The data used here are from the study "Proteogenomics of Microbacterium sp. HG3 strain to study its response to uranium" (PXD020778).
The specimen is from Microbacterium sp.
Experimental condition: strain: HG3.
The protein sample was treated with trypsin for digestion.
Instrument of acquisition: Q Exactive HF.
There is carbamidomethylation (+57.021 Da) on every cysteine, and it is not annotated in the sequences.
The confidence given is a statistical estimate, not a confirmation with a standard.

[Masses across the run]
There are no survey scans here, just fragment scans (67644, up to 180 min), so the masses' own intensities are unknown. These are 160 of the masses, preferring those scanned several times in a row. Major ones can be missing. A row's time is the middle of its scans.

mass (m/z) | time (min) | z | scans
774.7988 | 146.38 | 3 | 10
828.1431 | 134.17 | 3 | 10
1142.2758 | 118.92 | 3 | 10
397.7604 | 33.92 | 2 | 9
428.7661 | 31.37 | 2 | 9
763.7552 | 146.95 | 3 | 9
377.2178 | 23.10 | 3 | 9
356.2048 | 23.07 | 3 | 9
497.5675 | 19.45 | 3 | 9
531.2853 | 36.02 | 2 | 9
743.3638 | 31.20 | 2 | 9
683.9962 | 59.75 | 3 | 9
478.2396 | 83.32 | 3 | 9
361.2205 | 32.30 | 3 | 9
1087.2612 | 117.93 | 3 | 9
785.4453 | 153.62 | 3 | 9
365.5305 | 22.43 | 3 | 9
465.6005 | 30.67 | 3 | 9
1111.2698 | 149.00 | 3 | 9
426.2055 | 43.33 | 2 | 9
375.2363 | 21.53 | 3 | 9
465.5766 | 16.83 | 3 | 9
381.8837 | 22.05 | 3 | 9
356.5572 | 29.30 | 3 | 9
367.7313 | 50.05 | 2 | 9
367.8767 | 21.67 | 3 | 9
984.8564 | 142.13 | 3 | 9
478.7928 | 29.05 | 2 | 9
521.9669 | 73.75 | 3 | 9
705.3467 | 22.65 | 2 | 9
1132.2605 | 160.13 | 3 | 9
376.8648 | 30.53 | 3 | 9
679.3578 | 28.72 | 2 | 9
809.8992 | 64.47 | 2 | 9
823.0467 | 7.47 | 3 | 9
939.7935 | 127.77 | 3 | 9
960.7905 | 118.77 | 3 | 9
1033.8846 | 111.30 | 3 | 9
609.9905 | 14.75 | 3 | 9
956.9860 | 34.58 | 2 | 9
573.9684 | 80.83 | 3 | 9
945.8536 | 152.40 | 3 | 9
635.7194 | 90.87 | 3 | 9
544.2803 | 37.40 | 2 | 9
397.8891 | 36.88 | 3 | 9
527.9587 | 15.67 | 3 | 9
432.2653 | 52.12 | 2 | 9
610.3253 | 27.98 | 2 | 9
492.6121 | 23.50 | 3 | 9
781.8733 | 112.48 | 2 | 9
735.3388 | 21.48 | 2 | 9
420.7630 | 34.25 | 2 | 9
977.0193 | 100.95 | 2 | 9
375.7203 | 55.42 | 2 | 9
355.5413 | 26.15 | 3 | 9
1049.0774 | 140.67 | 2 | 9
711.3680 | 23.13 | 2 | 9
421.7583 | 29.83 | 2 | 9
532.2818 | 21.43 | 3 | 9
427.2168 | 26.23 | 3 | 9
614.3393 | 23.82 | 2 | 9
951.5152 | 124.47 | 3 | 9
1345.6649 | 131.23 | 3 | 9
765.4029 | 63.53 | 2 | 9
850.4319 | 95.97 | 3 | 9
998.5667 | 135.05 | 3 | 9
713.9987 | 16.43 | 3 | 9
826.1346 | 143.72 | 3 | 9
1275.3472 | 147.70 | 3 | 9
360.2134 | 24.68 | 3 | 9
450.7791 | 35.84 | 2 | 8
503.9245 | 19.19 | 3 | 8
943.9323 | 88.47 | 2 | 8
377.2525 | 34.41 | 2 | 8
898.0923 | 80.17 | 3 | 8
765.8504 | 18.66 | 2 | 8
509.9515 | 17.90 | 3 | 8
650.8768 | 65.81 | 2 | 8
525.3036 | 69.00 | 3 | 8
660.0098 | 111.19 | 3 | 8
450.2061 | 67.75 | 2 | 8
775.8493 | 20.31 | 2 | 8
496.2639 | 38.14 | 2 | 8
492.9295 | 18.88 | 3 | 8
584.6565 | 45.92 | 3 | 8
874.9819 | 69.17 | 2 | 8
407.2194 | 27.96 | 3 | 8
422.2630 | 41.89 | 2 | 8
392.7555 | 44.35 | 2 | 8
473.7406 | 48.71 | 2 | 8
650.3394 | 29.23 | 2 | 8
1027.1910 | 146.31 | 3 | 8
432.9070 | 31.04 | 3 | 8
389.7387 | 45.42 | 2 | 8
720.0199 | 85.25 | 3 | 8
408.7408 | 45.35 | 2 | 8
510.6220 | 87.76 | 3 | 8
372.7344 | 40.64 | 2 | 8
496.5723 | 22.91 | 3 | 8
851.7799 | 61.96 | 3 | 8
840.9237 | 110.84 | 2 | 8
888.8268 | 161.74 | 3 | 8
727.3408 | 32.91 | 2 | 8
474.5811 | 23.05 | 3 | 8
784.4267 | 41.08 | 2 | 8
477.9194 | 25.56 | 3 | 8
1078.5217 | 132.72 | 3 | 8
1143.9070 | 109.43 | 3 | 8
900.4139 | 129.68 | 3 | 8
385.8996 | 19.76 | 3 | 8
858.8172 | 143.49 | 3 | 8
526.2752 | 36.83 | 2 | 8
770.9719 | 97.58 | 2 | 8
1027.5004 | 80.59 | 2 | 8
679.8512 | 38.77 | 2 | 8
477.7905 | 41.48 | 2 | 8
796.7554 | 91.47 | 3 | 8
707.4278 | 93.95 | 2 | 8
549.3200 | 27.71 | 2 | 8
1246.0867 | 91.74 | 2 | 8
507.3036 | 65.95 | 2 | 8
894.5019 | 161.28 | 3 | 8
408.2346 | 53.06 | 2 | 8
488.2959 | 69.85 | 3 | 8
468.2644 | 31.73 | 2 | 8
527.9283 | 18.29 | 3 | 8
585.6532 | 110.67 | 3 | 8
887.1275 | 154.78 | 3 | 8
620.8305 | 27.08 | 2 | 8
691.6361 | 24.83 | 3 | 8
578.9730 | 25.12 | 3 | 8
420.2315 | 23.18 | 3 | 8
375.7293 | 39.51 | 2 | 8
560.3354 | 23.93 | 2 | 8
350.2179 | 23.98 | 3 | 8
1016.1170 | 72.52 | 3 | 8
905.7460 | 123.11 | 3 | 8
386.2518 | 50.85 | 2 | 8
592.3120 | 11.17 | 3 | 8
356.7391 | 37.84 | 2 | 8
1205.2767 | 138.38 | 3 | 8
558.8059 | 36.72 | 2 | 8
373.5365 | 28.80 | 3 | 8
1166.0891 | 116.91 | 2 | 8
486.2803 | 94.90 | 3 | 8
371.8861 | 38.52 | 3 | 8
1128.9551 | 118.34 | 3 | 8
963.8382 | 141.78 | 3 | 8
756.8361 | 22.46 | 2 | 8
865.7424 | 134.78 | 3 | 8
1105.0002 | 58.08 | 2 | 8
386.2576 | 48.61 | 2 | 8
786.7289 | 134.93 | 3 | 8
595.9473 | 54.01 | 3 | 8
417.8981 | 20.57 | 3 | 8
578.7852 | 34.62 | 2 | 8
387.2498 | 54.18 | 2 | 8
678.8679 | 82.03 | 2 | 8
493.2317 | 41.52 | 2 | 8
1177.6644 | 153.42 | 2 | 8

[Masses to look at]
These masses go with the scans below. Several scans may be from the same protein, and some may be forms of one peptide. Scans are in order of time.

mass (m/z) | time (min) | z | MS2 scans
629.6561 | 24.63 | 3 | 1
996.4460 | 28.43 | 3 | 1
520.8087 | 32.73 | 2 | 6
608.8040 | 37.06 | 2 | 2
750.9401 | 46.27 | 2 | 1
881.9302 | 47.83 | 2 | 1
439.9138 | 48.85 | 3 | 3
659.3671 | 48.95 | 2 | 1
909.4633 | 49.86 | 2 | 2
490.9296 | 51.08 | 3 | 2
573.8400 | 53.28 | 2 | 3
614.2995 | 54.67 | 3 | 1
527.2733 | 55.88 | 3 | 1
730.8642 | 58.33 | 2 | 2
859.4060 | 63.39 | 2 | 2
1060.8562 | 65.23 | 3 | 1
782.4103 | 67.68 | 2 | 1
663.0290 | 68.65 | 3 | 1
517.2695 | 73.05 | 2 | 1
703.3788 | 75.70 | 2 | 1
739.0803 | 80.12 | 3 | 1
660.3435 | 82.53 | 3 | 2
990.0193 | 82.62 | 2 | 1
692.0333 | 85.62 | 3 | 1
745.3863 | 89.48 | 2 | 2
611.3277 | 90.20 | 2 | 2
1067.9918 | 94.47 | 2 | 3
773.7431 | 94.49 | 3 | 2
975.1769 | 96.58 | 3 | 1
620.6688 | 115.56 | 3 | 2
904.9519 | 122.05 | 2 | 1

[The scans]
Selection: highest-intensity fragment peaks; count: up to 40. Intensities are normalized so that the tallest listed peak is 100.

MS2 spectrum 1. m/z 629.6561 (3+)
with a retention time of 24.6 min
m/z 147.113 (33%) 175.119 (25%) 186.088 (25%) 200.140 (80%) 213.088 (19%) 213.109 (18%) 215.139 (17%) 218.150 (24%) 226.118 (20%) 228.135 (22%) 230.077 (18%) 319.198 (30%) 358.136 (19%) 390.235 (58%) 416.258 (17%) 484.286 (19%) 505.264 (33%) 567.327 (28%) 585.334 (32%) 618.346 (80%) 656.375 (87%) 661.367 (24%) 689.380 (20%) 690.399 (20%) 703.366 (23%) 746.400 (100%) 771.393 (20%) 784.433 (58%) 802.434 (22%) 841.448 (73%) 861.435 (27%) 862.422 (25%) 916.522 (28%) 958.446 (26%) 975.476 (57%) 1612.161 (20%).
Peak assignments:
  147.113 y1
  186.088 int QG
  200.140 y2-H2O
  215.139 int LT
  218.150 y2
  230.077 int ND
  319.198 y3
  358.136 int GAND
  390.235 y4
  484.286 b4
  505.264 y5
  567.327 b5-H2O
  585.334 b5
  618.346 y6
  656.375 b6
  689.380 y7
  746.400 y8
  784.433 b7
  841.448 b8
  861.435 y9
  862.422 b18-NH3++
  958.446 y10-NH3
  975.476 y10
Candidate: VRDLTAQGANDGALDATAK
Certainty: high, 99%

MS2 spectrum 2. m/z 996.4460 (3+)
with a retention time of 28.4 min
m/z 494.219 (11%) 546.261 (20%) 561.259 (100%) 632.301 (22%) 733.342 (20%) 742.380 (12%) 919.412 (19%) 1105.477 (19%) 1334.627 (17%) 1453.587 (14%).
Peak assignments:
  546.261 b5
  561.259 y5
  632.301 y6
  733.342 y7
  742.380 b7
  919.412 y9
  1105.477 y11
  1334.627 b13
  1453.587 y15
Candidate: RNSSTPVGSTFAEGAASSSSGEGETAPSSDR selected as M+1
Certainty: fairly high, 90%

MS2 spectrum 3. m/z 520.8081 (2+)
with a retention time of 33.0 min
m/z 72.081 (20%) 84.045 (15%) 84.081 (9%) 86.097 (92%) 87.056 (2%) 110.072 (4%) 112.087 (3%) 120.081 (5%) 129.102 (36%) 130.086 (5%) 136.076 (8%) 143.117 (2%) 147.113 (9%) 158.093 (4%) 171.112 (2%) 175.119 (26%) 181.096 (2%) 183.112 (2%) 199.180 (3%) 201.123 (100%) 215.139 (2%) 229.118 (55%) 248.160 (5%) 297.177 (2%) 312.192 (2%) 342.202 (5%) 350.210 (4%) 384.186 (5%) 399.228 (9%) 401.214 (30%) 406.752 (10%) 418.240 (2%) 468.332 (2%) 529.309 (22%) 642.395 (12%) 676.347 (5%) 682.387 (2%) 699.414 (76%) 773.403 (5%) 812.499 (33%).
Peak assignments:
  84.045 immonium E-H2O
  84.081 immonium K-NH3
  86.097 immonium L/I
  112.087 immonium R-NH3
  143.117 int IG-CO
  158.093 y1-NH3
  171.112 int IG
  175.119 y1
  201.123 a2
  229.118 b2
  312.192 b6-NH3++
  342.202 b3
  350.210 y6++
  384.186 y3-NH3
  399.228 b4
  401.214 y3
  406.752 y7++
  529.309 y4
  642.395 y5
  682.387 y6-NH3
  699.414 y6
  812.499 y7
Candidate: DIIGLKPER
Certainty: high, 99%

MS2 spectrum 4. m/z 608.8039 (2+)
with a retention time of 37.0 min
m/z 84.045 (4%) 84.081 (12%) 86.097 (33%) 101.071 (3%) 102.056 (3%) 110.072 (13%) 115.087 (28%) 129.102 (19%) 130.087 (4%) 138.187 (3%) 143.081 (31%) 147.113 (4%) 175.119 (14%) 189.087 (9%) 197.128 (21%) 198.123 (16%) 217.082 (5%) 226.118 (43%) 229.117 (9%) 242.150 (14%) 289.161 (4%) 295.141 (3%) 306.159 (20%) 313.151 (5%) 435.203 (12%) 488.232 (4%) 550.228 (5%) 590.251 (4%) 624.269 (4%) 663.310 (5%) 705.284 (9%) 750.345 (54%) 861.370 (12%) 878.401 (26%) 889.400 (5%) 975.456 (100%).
Peak assignments:
  84.045 immonium E-H2O
  86.097 immonium L/I
  101.071 immonium Q
  102.056 immonium E
  115.087 a2
  143.081 b2
  175.119 y1
  197.128 int VP
  198.123 int PQ-CO
  226.118 int PQ
  229.117 int ID
  242.150 b3
  295.141 int PQS-H2O
  306.159 y2
  313.151 int PQS
  435.203 y3
  488.232 y8++
  550.228 y4
  663.310 y5
  750.345 y6
  861.370 y7-NH3
  878.401 y7
  975.456 y8
Candidate: AAVPQSIDEMR
Certainty: high, 99%

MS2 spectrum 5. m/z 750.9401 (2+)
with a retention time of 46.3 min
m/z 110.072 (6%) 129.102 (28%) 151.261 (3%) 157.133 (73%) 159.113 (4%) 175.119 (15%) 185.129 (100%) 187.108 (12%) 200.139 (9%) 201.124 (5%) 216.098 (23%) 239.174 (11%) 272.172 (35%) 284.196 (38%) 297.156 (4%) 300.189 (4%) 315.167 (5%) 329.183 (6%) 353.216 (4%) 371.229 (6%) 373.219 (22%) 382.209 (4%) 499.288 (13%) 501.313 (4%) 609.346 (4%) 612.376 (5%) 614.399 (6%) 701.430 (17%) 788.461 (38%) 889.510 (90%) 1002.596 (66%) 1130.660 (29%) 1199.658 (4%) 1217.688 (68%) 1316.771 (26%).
Peak assignments:
  157.133 a2
  159.113 int VS-CO
  175.119 y1
  185.129 b2
  187.108 int VS
  201.124 int SL
  216.098 int SQ
  272.172 y2
  284.196 b3
  297.156 int VSQ-H2O
  315.167 int VSQ
  329.183 int SQL
  353.216 b4-H2O
  371.229 b4
  373.219 y3
  499.288 b5
  501.313 y4
  609.346 y11++
  612.376 b6
  614.399 y5
  701.430 y6
  788.461 y7
  889.510 y8
  1002.596 y9
  1130.660 y10
  1217.688 y11
Candidate: AIVSQLTSSLKTPR
Certainty: high, 99%

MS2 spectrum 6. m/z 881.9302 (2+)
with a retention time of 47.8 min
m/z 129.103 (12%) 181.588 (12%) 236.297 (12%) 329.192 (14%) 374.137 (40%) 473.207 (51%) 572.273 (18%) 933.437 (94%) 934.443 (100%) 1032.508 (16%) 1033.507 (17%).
Peak assignments:
  329.192 y3
  374.137 int PEM[+15.9949]
  473.207 int VPEM[+15.9949]
  572.273 int PEM[+15.9949]VV
  933.437 y9
  934.443 y9 isotope
  1032.508 y10
  1033.507 y10 isotope
Candidate: ASVPEM[+15.9949]VVPYGDTAPGR selected as M+1
Certainty: low, 60%

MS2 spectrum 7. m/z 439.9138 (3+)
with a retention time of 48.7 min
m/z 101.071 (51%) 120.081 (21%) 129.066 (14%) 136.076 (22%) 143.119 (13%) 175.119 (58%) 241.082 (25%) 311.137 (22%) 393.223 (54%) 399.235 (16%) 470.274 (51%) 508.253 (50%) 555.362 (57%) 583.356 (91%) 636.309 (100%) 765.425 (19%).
Peak assignments:
  101.071 int GA-CO
  120.081 immonium F
  129.066 int GA
  175.119 y1
  393.223 y3
  399.235 b3
  470.274 b4
  508.253 y4
  555.362 a5
  583.356 b5
  636.309 y6
Candidate: RIEALVGADAFR
Certainty: high, 99%

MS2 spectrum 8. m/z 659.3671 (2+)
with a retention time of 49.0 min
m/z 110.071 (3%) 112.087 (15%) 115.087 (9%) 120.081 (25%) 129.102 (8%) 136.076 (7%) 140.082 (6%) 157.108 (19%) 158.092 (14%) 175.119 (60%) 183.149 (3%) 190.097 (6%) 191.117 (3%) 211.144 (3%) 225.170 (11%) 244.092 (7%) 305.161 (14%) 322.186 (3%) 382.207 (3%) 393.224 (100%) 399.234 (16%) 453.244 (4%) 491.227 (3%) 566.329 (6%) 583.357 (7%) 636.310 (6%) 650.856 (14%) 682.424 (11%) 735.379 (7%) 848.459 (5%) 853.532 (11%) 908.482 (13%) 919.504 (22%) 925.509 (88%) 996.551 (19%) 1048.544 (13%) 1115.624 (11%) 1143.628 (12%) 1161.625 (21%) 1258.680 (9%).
Same neutral mass as scan 7, in a different charge state and at about the same time. Recurring here: that scan's b3, b5, y1, y3 and y6.
Peak assignments:
  112.087 immonium R-NH3
  120.081 immonium F
  157.108 y1-H2O
  158.092 y1-NH3
  175.119 y1
  244.092 int GAD
  305.161 y2-NH3
  322.186 y2
  382.207 b3-NH3
  393.224 y3
  399.234 b3
  453.244 b4-NH3
  491.227 y4-NH3
  566.329 b5-NH3
  583.357 b5
  636.310 y6
  650.856 parent-NH3++
  682.424 b6
  735.379 y7
  848.459 y8
  908.482 b9-NH3
  919.504 y9
  925.509 b9
  996.551 b10
  1048.544 y10
  1115.624 a11
  1143.628 b11
  1161.625 y11
Candidate: RIEALVGADAFR
Certainty: high, 99%

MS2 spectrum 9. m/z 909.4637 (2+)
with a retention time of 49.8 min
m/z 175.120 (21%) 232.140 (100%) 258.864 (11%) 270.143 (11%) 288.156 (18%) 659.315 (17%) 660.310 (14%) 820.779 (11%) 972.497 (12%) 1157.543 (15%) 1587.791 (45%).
Peak assignments:
  175.120 y1
  232.140 y2
  270.143 b3-H2O
  288.156 b3
  659.315 y6
Candidate: SSLMLLSDGVRPSNEGR
Certainty: fairly high, 90%

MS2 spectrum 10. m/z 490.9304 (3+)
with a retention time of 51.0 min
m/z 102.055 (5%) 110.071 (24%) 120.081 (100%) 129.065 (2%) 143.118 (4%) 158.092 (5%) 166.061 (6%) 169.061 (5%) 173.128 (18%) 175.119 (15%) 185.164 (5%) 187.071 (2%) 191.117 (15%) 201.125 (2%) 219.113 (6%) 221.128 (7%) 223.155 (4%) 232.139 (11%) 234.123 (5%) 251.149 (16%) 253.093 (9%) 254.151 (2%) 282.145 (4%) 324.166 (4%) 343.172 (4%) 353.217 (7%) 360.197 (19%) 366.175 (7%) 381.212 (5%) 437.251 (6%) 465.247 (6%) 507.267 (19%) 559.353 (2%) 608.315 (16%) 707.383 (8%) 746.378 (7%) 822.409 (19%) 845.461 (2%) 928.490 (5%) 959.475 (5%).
Peak assignments:
  102.055 a1
  110.071 immonium H
  120.081 immonium F
  158.092 y1-NH3
  169.061 b2-H2O
  173.128 int VT-CO
  175.119 y1
  187.071 b2
  201.125 int VT
  223.155 int LH-CO
  232.139 y2
  251.149 int LH
  253.093 int HD
  282.145 b3-H2O
  343.172 y3-NH3
  360.197 y3
  366.175 int LHD
  381.212 b4-H2O
  465.247 int VLHD
  507.267 y4
  608.315 y5
  707.383 y6
  746.378 b7-H2O
  822.409 y7
  959.475 y8
Candidate: EGLVLHDVTFQGR
Certainty: high, 99%

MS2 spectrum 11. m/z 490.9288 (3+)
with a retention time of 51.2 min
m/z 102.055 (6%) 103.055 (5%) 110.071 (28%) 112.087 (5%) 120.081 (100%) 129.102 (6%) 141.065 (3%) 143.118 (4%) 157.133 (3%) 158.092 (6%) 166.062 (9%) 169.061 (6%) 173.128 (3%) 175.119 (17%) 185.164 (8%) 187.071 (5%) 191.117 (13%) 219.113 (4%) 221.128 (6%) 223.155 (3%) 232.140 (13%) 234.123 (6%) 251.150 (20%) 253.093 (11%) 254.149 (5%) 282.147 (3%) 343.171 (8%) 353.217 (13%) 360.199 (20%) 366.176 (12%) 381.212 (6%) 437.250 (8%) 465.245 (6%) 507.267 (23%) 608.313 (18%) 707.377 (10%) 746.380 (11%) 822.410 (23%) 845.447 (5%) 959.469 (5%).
The same precursor as scan 10 and at about the same time. Shared peaks include that scan's y1, y2, y3, y4, y5, y6, y7 and y8.
Peak assignments:
  102.055 a1
  110.071 immonium H
  112.087 immonium R-NH3
  120.081 immonium F
  158.092 y1-NH3
  169.061 b2-H2O
  175.119 y1
  187.071 b2
  223.155 int LH-CO
  232.140 y2
  251.150 int LH
  253.093 int HD
  282.147 b3-H2O
  343.171 y3-NH3
  360.199 y3
  366.176 int LHD
  381.212 b4-H2O
  465.245 int VLHD
  507.267 y4
  608.313 y5
  707.377 y6
  746.380 b7-H2O
  822.410 y7
  845.447 b8-H2O
  959.469 y8
Candidate: EGLVLHDVTFQGR
Certainty: high, 99%

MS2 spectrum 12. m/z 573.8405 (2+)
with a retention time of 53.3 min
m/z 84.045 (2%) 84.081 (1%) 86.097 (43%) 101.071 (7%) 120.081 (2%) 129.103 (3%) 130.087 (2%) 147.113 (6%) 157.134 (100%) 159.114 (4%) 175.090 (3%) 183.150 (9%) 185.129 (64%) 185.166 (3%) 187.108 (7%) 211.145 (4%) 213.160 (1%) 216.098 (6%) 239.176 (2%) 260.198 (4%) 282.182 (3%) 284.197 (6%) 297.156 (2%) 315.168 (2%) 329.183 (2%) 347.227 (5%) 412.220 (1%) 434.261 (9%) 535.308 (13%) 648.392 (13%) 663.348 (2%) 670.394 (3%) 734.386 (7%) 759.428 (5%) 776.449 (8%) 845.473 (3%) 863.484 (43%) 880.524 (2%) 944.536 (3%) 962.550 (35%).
Peak assignments:
  84.045 immonium Q-NH3
  84.081 immonium K-NH3
  86.097 immonium L/I
  101.071 immonium Q
  129.103 y1-H2O
  130.087 y1-NH3
  147.113 y1
  157.134 a2
  159.114 int VS-CO
  185.129 b2
  185.166 int IV-CO
  187.108 int VS
  213.160 int IV
  216.098 int SQ
  260.198 y2
  284.197 b3
  297.156 int VSQ-H2O
  315.168 int VSQ
  329.183 int SQL
  347.227 y3
  434.261 y4
  535.308 y5
  648.392 y6
  759.428 y7-NH3
  776.449 y7
  845.473 y8-H2O
  863.484 y8
  944.536 y9-H2O
  962.550 y9
Candidate: AIVSQLTSSLK
Certainty: low, 50%
Next best: ALVSQLTSSLK - low, 50%
Mass alone cannot separate the I and L versions.

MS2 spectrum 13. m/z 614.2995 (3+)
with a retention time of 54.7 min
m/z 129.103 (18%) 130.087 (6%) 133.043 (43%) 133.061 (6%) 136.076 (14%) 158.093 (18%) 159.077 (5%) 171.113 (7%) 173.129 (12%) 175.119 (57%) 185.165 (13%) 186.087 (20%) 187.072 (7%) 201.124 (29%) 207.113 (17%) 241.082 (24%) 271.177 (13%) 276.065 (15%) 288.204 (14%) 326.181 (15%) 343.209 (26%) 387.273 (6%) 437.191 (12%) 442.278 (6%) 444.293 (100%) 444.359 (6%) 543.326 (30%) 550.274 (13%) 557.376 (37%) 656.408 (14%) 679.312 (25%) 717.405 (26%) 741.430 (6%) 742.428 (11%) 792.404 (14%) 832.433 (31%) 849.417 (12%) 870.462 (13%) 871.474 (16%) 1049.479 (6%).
Peak assignments:
  133.043 immonium C(cam)
  158.093 a2
  171.113 int LG
  175.119 y1
  186.087 b2
  271.177 y2-NH3
  276.065 int CD
  288.204 y2
  387.273 y3
  437.191 b4
  444.293 y4
  550.274 b5
  557.376 y5
  679.312 b6
  717.405 y6
  792.404 b7
  832.433 y7
  849.417 b8
  1049.479 y9
Candidate: NANHLELGCDCLGVIR
Certainty: high, 99%

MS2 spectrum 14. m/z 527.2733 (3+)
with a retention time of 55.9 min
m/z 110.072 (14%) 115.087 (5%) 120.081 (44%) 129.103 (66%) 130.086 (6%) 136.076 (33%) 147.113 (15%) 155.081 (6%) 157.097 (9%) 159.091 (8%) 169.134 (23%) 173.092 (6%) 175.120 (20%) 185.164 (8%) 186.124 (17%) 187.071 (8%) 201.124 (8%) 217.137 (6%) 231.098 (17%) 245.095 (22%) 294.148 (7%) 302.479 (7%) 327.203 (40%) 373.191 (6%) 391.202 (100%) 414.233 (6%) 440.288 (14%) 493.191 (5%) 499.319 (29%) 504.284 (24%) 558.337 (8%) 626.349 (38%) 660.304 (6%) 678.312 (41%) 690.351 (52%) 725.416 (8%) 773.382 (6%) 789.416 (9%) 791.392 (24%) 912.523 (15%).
Peak assignments:
  120.081 immonium F
  129.103 y1-H2O
  130.086 y1-NH3
  147.113 y1
  157.097 int VG
  186.124 b2
  187.071 int GE
  231.098 int TE
  245.095 int PM[+15.9949]
  294.148 y2
  327.203 y3-CH4SO
  373.191 y3-H2O
  391.202 y3
  440.288 y4-CH4SO
  493.191 int TEFD
  504.284 y4
  626.349 y6-CH4SO
  660.304 b6-H2O
  678.312 b6
  690.351 y6
  725.416 y7-CH4SO
  773.382 b7-H2O
  789.416 y7
  791.392 b7
Candidate: GKTEFDIVGELPM[+15.9949]K
Certainty: high, 99%

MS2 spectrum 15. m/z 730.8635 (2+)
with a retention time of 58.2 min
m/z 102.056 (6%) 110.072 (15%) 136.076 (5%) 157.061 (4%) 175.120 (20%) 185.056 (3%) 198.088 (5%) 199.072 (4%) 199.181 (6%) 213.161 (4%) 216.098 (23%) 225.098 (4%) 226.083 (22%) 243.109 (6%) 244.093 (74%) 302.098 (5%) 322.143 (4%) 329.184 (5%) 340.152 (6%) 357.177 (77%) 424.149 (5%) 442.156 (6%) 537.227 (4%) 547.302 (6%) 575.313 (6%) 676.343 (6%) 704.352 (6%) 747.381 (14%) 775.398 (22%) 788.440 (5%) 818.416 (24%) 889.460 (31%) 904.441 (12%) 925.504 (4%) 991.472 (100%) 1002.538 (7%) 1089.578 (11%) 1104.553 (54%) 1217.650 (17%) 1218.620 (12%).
Peak assignments:
  102.056 immonium E
  175.120 y1
  225.098 b2-H2O
  226.083 b2-NH3
  243.109 b2
  442.156 b4-NH3
  547.302 y5
  676.343 y6
  747.381 y7
  818.416 y8
  889.460 y9
  1002.538 y10
  1089.578 y11
  1218.620 y12
Candidate: QNESLAAAEMLGAR
Certainty: high, 99%

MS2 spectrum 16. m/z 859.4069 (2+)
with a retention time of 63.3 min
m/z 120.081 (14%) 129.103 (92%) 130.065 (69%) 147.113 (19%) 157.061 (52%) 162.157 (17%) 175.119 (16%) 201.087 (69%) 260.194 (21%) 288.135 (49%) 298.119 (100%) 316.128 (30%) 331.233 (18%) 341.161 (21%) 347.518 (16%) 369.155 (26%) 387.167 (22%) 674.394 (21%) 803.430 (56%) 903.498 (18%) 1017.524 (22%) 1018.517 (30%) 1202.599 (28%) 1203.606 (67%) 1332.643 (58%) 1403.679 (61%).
Peak assignments:
  129.103 y1-H2O
  147.113 y1
  201.087 int AE
  260.194 y2
  288.135 a2
  298.119 b2-H2O
  316.128 b2
  331.233 y3
  369.155 b3-H2O
  387.167 b3
  674.394 y7
  803.430 y8
  1017.524 y10
  1202.599 y12
Candidate: EWAEGQDVESAANALK
Certainty: high, 99%

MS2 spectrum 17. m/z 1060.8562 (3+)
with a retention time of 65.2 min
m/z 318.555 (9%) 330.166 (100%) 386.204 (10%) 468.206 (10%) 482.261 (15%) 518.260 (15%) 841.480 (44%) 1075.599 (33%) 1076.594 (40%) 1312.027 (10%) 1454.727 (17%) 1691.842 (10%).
Peak assignments:
  330.166 b3
  386.204 y3-NH3
  482.261 b5-H2O
  518.260 y4
  841.480 y7
  1075.599 y9
  1076.594 y9 isotope
  1454.727 y12
Candidate: TVELGPPSADKMFDHVYSEPHPLIDQQK selected as M+2
Certainty: low, 60%

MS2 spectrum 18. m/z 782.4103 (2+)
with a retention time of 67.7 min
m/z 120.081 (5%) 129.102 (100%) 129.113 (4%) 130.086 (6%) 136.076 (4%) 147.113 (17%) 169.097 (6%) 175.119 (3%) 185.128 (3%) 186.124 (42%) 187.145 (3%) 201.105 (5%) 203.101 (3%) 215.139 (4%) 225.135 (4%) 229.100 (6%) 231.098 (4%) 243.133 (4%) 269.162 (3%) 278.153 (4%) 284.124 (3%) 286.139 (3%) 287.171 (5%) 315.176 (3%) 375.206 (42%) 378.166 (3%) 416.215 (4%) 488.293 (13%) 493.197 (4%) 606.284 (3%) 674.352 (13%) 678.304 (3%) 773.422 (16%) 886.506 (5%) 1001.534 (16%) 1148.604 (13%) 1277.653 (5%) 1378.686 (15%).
Against scan 14, this peptide measures about 15.99 Da lighter. Shared peaks include that scan's b2, b6 and y1. Shifted by that mass: scan 14's y2 to 278.153, y3 to 375.206, y4 to 488.293, y6 to 674.352, y7 to 773.422.
Peak assignments:
  120.081 immonium F
  129.102 y1-H2O
  130.086 y1-NH3
  147.113 y1
  169.097 b2-NH3
  186.124 b2
  201.105 int PM-CO
  203.101 int TE-CO
  215.139 int EL-CO
  229.100 int PM
  231.098 int TE
  243.133 int EL
  269.162 b3-H2O
  278.153 y2
  286.139 int VGE
  287.171 b3
  375.206 y3
  378.166 int TEF
  416.215 b4
  488.293 y4
  674.352 y6
  678.304 b6
  773.422 y7
  886.506 y8
  1001.534 y9
  1148.604 y10
  1277.653 y11
  1378.686 y12
Candidate: GKTEFDIVGELPMK
Certainty: high, 99%

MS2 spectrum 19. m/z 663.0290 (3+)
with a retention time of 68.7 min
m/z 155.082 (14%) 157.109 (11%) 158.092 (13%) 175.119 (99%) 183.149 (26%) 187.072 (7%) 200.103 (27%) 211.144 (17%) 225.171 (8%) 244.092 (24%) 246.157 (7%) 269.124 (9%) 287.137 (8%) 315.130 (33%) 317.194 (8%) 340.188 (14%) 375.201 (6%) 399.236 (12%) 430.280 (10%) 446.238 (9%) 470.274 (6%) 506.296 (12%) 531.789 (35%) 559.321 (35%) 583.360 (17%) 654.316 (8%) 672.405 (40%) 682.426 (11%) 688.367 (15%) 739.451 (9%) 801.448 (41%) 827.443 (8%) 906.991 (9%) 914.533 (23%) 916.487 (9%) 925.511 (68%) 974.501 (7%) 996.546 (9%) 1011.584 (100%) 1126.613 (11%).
Compared with scan 8, this peptide measures about 669.35 Da heavier. Recurring here: that scan's b3, b5, b6, b9, b10 and y1.
Peak assignments:
  157.109 y1-H2O
  158.092 y1-NH3
  175.119 y1
  187.072 int AD
  244.092 int GAD
  287.137 y2-NH3
  315.130 int GADA
  375.201 y3
  399.236 b3
  446.238 y4
  470.274 b4
  531.789 y9++
  559.321 y5
  583.360 b5
  682.426 b6
  688.367 y6
  739.451 b7
  827.443 y7-NH3
  906.991 b17++
  925.511 b9
  974.501 y8-NH3
  996.546 b10
Candidate: RIEALVGADAFRELAAER
Certainty: high, 99%

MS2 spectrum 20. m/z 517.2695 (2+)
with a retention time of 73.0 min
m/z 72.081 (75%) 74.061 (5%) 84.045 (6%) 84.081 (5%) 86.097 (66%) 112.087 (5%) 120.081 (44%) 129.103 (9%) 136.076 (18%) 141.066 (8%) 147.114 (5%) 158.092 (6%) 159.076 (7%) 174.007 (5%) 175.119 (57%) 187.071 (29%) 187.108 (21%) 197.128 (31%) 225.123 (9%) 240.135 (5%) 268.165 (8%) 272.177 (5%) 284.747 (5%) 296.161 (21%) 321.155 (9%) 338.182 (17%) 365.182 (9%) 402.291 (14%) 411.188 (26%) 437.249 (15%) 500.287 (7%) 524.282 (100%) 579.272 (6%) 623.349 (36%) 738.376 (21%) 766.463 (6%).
Peak assignments:
  72.081 immonium V
  84.045 a1
  86.097 immonium L/I
  112.087 immonium R-NH3
  136.076 immonium Y
  158.092 y1-NH3
  159.076 int AD-CO
  175.119 y1
  187.071 int AD
  187.108 int VS
  197.128 a2
  225.123 b2
  268.165 a3
  296.161 b3
  321.155 y2-NH3
  338.182 y2
  411.188 b4
  437.249 y3
  524.282 y4
  579.272 b6-H2O
  623.349 y5
  738.376 y6
Candidate: [-17.0265]-QLADVSVYR
Certainty: high, 99%

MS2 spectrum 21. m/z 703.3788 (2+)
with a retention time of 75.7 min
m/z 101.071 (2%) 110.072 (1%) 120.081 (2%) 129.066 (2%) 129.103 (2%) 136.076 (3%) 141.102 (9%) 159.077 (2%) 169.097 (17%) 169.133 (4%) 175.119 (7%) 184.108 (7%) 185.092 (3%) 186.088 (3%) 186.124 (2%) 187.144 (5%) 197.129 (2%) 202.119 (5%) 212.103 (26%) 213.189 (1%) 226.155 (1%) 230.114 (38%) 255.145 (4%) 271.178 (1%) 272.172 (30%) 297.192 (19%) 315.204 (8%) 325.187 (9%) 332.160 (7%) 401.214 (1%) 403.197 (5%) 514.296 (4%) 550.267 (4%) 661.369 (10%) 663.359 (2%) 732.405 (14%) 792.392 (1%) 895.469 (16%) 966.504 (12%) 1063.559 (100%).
Peak assignments:
  101.071 a2
  120.081 immonium F
  129.066 b2
  136.076 immonium Y
  141.102 int PA-CO
  159.077 int GT
  169.097 int PA
  175.119 y1
  202.119 a3
  212.103 b3-H2O
  230.114 b3
  255.145 y2-NH3
  272.172 y2
  325.187 b4-H2O
  332.160 int PAY
  401.214 y3
  403.197 int PAYA
  514.296 y4
  550.267 int PAYAF
  661.369 y5
  732.405 y6
  895.469 y7
  966.504 y8
  1063.559 y9
Candidate: AGTLPAYAFIEPR
Certainty: high, 99%

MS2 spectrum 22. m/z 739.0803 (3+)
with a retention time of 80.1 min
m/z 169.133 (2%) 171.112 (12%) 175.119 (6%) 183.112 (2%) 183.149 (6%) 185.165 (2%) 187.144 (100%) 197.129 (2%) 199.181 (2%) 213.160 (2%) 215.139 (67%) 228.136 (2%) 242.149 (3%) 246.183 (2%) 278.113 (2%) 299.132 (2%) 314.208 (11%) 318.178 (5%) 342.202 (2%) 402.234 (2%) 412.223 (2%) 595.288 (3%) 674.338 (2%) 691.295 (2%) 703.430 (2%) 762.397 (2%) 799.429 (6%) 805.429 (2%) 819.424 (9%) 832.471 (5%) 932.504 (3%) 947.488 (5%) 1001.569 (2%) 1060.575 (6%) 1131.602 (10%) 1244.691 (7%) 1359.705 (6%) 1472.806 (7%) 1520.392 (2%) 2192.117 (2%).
Peak assignments:
  171.112 int VA
  185.165 int LV-CO
  187.144 a2
  197.129 b2-H2O
  213.160 int LV
  215.139 b2
  228.136 int VAG
  314.208 b3
  318.178 y4
  342.202 int ILD
  703.430 y7
  832.471 y8
  947.488 y9
  1060.575 y10
  1131.602 y11
  1244.691 y12
  1359.705 y13
  1472.806 y14
Candidate: TLVAGSTILDLALDETRKGGGK
Certainty: high, 99%

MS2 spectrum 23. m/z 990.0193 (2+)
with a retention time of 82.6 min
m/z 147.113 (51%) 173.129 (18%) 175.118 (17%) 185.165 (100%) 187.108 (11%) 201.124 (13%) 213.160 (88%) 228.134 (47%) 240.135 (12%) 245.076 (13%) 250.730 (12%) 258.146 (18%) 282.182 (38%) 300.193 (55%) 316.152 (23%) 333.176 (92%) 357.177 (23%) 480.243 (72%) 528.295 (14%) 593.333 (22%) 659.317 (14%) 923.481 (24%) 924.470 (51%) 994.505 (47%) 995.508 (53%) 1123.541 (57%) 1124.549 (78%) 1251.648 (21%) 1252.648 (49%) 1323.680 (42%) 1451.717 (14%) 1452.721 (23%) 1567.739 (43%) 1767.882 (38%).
Peak assignments:
  147.113 y1
  173.129 int SL-CO
  185.165 a2
  187.108 int VS
  201.124 int SL
  213.160 b2
  245.076 int DE
  258.146 y2-H2O
  282.182 b3-H2O
  300.193 b3
  316.152 y3-NH3
  333.176 y3
  480.243 y4
  528.295 b5
  593.333 y5
  923.481 y9
  924.470 y18-H2O++
  994.505 y10
  995.508 y10 isotope
  1123.541 y11
  1124.549 y11 isotope
  1251.648 y12
  1451.717 y14
  1452.721 y14 isotope
Candidate: IVSLDEAKEAGAMALFGEK
Certainty: fairly high, 90%

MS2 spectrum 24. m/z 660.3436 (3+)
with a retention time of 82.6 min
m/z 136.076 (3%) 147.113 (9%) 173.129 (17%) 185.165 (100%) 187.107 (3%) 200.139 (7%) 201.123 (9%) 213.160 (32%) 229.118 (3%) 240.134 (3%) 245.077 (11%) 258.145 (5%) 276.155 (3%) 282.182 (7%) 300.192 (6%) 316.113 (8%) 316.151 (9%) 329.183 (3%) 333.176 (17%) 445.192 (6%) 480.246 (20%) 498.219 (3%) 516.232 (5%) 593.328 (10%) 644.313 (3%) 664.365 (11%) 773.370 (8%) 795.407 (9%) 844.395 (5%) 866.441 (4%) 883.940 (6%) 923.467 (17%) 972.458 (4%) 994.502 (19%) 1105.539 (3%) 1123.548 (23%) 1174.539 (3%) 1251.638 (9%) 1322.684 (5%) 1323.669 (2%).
Same neutral mass as scan 23, at another charge and at about the same time. Shared peaks include that scan's y1, y3, y4, y5, y9, y10, y11 and y12.
Peak assignments:
  147.113 y1
  173.129 int SL-CO
  185.165 a2
  187.107 int VS
  200.139 int AK
  201.123 int SL
  213.160 b2
  229.118 int LD
  245.077 int DE
  258.145 y2-H2O
  276.155 y2
  282.182 b3-H2O
  300.192 b3
  316.113 int DEA
  316.151 y3-NH3
  329.183 int EAK
  333.176 y3
  445.192 int SLDE
  480.246 y4
  593.328 y5
  664.365 y6
  795.407 y7
  866.441 y8
  883.940 y17++
  923.467 y9
  994.502 y10
  1105.539 y11-H2O
  1123.548 y11
  1251.638 y12
  1322.684 y13
Candidate: IVSLDEAKEAGAMALFGEK
Certainty: high, 99%

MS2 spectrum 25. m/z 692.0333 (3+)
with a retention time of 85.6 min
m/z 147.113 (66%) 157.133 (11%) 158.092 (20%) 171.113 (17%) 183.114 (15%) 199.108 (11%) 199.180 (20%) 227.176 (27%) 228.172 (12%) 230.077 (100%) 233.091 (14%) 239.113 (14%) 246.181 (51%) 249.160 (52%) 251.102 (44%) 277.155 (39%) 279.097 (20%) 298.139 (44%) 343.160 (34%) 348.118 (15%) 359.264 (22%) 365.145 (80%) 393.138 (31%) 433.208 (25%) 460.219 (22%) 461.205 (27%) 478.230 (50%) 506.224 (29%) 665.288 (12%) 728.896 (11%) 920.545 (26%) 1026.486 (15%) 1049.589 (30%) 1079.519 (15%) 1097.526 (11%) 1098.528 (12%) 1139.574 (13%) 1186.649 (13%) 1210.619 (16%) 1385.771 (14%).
Peak assignments:
  147.113 y1
  228.172 y2-H2O
  230.077 b3
  246.181 y2
  359.264 y3
  365.145 a4
  393.138 b4
  478.230 a5
  506.224 b5
  665.288 int PTHEEA
  920.545 y8
  1049.589 y9
  1186.649 y10
Candidate: GGDYLLAPTHEEAFTLLVK
Certainty: high, 99%

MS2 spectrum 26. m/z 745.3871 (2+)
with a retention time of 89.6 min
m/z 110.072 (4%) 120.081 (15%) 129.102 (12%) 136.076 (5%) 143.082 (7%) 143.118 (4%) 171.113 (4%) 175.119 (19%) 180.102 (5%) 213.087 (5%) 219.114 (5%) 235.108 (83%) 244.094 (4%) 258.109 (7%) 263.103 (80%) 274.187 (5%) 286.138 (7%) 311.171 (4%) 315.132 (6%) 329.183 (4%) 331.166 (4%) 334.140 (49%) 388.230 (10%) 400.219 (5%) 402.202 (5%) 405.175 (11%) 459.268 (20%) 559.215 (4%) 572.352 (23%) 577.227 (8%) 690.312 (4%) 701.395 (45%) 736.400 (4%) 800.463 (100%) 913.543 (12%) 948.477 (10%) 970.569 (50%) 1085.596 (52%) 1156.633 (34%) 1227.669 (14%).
Peak assignments:
  120.081 immonium F
  143.082 int AA
  143.118 int GI-CO
  171.113 int GI
  175.119 y1
  219.114 int FA
  235.108 a2
  244.094 int ADG
  258.109 int AAD
  263.103 b2
  274.187 y2
  286.138 int DGI
  315.132 int AADG
  334.140 b3
  388.230 y3
  405.175 b4
  459.268 y4
  559.215 b6-H2O
  572.352 y5
  577.227 b6
  690.312 b7
  701.395 y6
  800.463 y7
  913.543 y8
  970.569 y9
  1085.596 y10
  1156.633 y11
  1227.669 y12
Candidate: DFAADGIVEIANVR
Certainty: high, 99%

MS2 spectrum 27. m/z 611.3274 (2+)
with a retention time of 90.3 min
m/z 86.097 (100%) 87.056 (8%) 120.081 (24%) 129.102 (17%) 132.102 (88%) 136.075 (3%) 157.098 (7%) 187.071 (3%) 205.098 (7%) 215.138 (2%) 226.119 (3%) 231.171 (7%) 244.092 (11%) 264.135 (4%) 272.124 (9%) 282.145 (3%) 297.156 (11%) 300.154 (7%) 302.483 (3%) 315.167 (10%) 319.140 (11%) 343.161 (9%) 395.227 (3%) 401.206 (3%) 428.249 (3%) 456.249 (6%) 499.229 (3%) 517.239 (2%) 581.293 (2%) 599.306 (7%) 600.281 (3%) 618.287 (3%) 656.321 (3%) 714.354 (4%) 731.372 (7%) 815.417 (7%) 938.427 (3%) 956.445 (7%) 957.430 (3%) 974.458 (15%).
Peak assignments:
  86.097 immonium L/I
  132.102 y1
  136.075 immonium Y
  187.071 b2
  215.138 y2-H2O
  282.145 b3-H2O
  300.154 b3
  401.206 y4-H2O
  456.249 b4
Candidate: DALRIYADATL
Certainty: fairly high, 90%

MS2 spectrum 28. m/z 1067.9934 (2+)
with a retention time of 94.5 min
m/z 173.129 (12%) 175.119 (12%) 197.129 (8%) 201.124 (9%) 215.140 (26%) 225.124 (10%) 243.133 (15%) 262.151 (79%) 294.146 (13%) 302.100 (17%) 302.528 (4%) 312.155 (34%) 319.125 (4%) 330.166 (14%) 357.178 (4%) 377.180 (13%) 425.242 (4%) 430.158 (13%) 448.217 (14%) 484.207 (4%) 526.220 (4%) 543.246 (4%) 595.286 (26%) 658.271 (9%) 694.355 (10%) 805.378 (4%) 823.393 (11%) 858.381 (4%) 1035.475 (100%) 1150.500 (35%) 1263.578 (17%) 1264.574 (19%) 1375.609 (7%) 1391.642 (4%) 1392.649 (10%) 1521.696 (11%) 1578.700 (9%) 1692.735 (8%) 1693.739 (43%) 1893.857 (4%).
Peak assignments:
  173.129 int IS-CO
  175.119 y1
  201.124 int IS
  215.140 a2
  225.124 b2-H2O
  243.133 b2
  262.151 y2
  312.155 b3-H2O
  330.166 b3
  377.180 y3
  425.242 b4-H2O
  430.158 int NGEQ[+0.9840]
  448.217 y4
  595.286 y5
  694.355 y6
  805.378 y7-H2O
  823.393 y7
  1035.475 y9
  1150.500 y10
  1263.578 y11
  1264.574 y11 isotope
  1375.609 y12-NH3
  1392.649 y12
  1521.696 y13
  1578.700 y14
  1692.735 y15
Candidate: EISLNGEQ[+0.9840]LDPDEVFADSR
Certainty: medium, 80%
Next best: EISLN[+0.9840]GEQLDPDEVFADSR - very low, 5%
Too few site-determining ions to place the modification firmly.

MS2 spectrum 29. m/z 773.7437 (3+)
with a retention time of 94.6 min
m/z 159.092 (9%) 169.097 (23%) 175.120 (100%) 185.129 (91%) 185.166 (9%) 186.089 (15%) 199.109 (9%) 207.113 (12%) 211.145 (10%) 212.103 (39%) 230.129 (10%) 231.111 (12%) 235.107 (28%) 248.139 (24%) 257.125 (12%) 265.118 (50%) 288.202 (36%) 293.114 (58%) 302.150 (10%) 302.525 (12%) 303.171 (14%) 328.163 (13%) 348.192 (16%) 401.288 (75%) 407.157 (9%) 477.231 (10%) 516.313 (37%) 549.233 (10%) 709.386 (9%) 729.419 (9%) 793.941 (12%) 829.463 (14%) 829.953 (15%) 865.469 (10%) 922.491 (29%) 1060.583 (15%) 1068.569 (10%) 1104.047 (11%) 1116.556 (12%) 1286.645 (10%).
Peak assignments:
  175.120 y1
  185.129 b2
  186.089 int NA
  207.113 int AY-CO
  235.107 int AY
  257.125 int NAA
  265.118 int YE-CO
  288.202 y2
  293.114 int YE
  328.163 int NAAA
  348.192 b3
  401.288 y3
  407.157 int YEN
  477.231 b4
  516.313 y4
  793.941 y15++
  829.463 y16++
  1116.556 y10-NH3
  1286.645 y12-NH3
Candidate: LAYENAAAVIAVSAGMRDDILR
Certainty: fairly high, 90%

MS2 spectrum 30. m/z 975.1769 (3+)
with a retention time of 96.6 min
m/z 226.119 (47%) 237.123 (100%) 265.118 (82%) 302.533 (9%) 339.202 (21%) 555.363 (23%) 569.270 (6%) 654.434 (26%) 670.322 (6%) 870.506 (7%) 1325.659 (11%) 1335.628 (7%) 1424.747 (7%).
Peak assignments:
  226.119 int PQ
  237.123 a2
  265.118 b2
  339.202 int LPQ
  555.363 y5
  654.434 y6
  870.506 y8
Candidate: TYLPQLSLDNAQREM[+15.9949]YLTDVPGLLR selected as M+1
Certainty: low, 55%

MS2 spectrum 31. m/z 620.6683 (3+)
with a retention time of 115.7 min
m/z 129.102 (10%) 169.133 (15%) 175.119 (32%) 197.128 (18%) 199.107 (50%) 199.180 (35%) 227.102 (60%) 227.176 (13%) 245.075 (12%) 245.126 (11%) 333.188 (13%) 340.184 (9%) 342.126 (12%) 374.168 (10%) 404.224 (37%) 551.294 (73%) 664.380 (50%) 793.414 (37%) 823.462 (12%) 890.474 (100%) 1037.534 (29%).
Peak assignments:
  169.133 int PV-CO
  175.119 y1
  197.128 int PV
  199.107 int EP-CO
  199.180 a2
  227.102 int EP
  227.176 b2
  245.075 int DE
  245.126 y2-NH3
  333.188 y3
  340.184 int PEL
  404.224 y4
  551.294 y5
  664.380 y6
  793.414 y7
  823.462 b8
  890.474 y8
  1037.534 y9
Candidate: LLGVDEPVFPELFAASR
Certainty: high, 99%

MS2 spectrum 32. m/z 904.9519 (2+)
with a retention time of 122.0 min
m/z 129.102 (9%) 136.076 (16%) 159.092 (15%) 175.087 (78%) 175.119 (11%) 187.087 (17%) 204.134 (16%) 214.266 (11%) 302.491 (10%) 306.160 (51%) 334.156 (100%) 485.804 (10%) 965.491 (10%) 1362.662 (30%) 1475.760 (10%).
Peak assignments:
  129.102 y1-H2O
  136.076 immonium Y
  159.092 immonium W
  204.134 y2
  306.160 a2
  334.156 b2
  965.491 y9
  1362.662 y12
  1475.760 y13
Candidate: FWISYFDAGEYLLGK
Certainty: fairly high, 90%

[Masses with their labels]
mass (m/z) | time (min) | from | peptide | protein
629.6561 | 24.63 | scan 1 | VRDLTAQGANDGALDATAK | -
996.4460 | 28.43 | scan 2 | RNSSTPVGSTFAEGAASSSSGEGETAPSSDR selected as M+1 | -
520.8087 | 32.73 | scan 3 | DIIGLKPER | alaS
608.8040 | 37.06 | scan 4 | AAVPQSIDEMR | -
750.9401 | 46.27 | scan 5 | AIVSQLTSSLKTPR | alaS
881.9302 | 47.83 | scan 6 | ASVPEM[+15.9949]VVPYGDTAPGR selected as M+1 (uncertain) | Amine oxidase (A0AAJ5V9W1), if the peptide is right
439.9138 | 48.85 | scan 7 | RIEALVGADAFR | alaS
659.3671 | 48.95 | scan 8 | RIEALVGADAFR | alaS
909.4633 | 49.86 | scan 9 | SSLMLLSDGVRPSNEGR | alaS
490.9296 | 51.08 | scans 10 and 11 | EGLVLHDVTFQGR | Amine oxidase (A0AAJ5V9W1)
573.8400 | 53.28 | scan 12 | AIVSQLTSSLK (I or L uncertain) | alaS
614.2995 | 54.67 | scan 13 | NANHLELGCDCLGVIR | Amine oxidase (A0AAJ5V9W1)
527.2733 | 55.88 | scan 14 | GKTEFDIVGELPM[+15.9949]K | alaS
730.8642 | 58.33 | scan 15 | QNESLAAAEMLGAR | -
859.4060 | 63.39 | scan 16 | EWAEGQDVESAANALK | -
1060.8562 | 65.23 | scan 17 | TVELGPPSADKMFDHVYSEPHPLIDQQK selected as M+2 (uncertain) | -
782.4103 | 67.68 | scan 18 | GKTEFDIVGELPMK | alaS
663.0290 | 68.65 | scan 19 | RIEALVGADAFRELAAER | alaS
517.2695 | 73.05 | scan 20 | [-17.0265]-QLADVSVYR | alaS
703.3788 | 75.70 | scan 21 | AGTLPAYAFIEPR | -
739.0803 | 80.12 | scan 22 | TLVAGSTILDLALDETRKGGGK | alaS
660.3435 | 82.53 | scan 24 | IVSLDEAKEAGAMALFGEK | alaS
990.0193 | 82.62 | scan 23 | IVSLDEAKEAGAMALFGEK | alaS
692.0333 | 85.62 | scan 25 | GGDYLLAPTHEEAFTLLVK | -
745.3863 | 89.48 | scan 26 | DFAADGIVEIANVR | -
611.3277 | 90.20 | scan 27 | DALRIYADATL | -
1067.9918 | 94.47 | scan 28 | EISLNGEQ[+0.9840]LDPDEVFADSR (site uncertain) | -
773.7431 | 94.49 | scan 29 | LAYENAAAVIAVSAGMRDDILR | -
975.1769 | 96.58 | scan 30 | TYLPQLSLDNAQREM[+15.9949]YLTDVPGLLR selected as M+1 (uncertain) | -
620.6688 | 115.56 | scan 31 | LLGVDEPVFPELFAASR | alaS
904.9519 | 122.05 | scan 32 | FWISYFDAGEYLLGK | Amine oxidase (A0AAJ5V9W1)

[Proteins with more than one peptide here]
- Scans 3, 5, 7, 8, 9, 12, 14, 18, 19, 20, 22, 23, 24 and 31: 11 peptides of Alanine--tRNA ligase (alaS, A0AAD3X4U3, Microbacterium maritypicum). These scans cover residues 141-149, 213-226, 287-303, 320-336, 367-388, 446-454, 637-655 and 702-733 of its 886 residues.
- Scans 10, 11, 13 and 32: 3 peptides of Amine oxidase (PWF71_11830, A0AAJ5V9W1, Microbacterium maritypicum). These scans cover residues 269-281 and 304-334 of its 662 residues. Scan 6 may belong here too.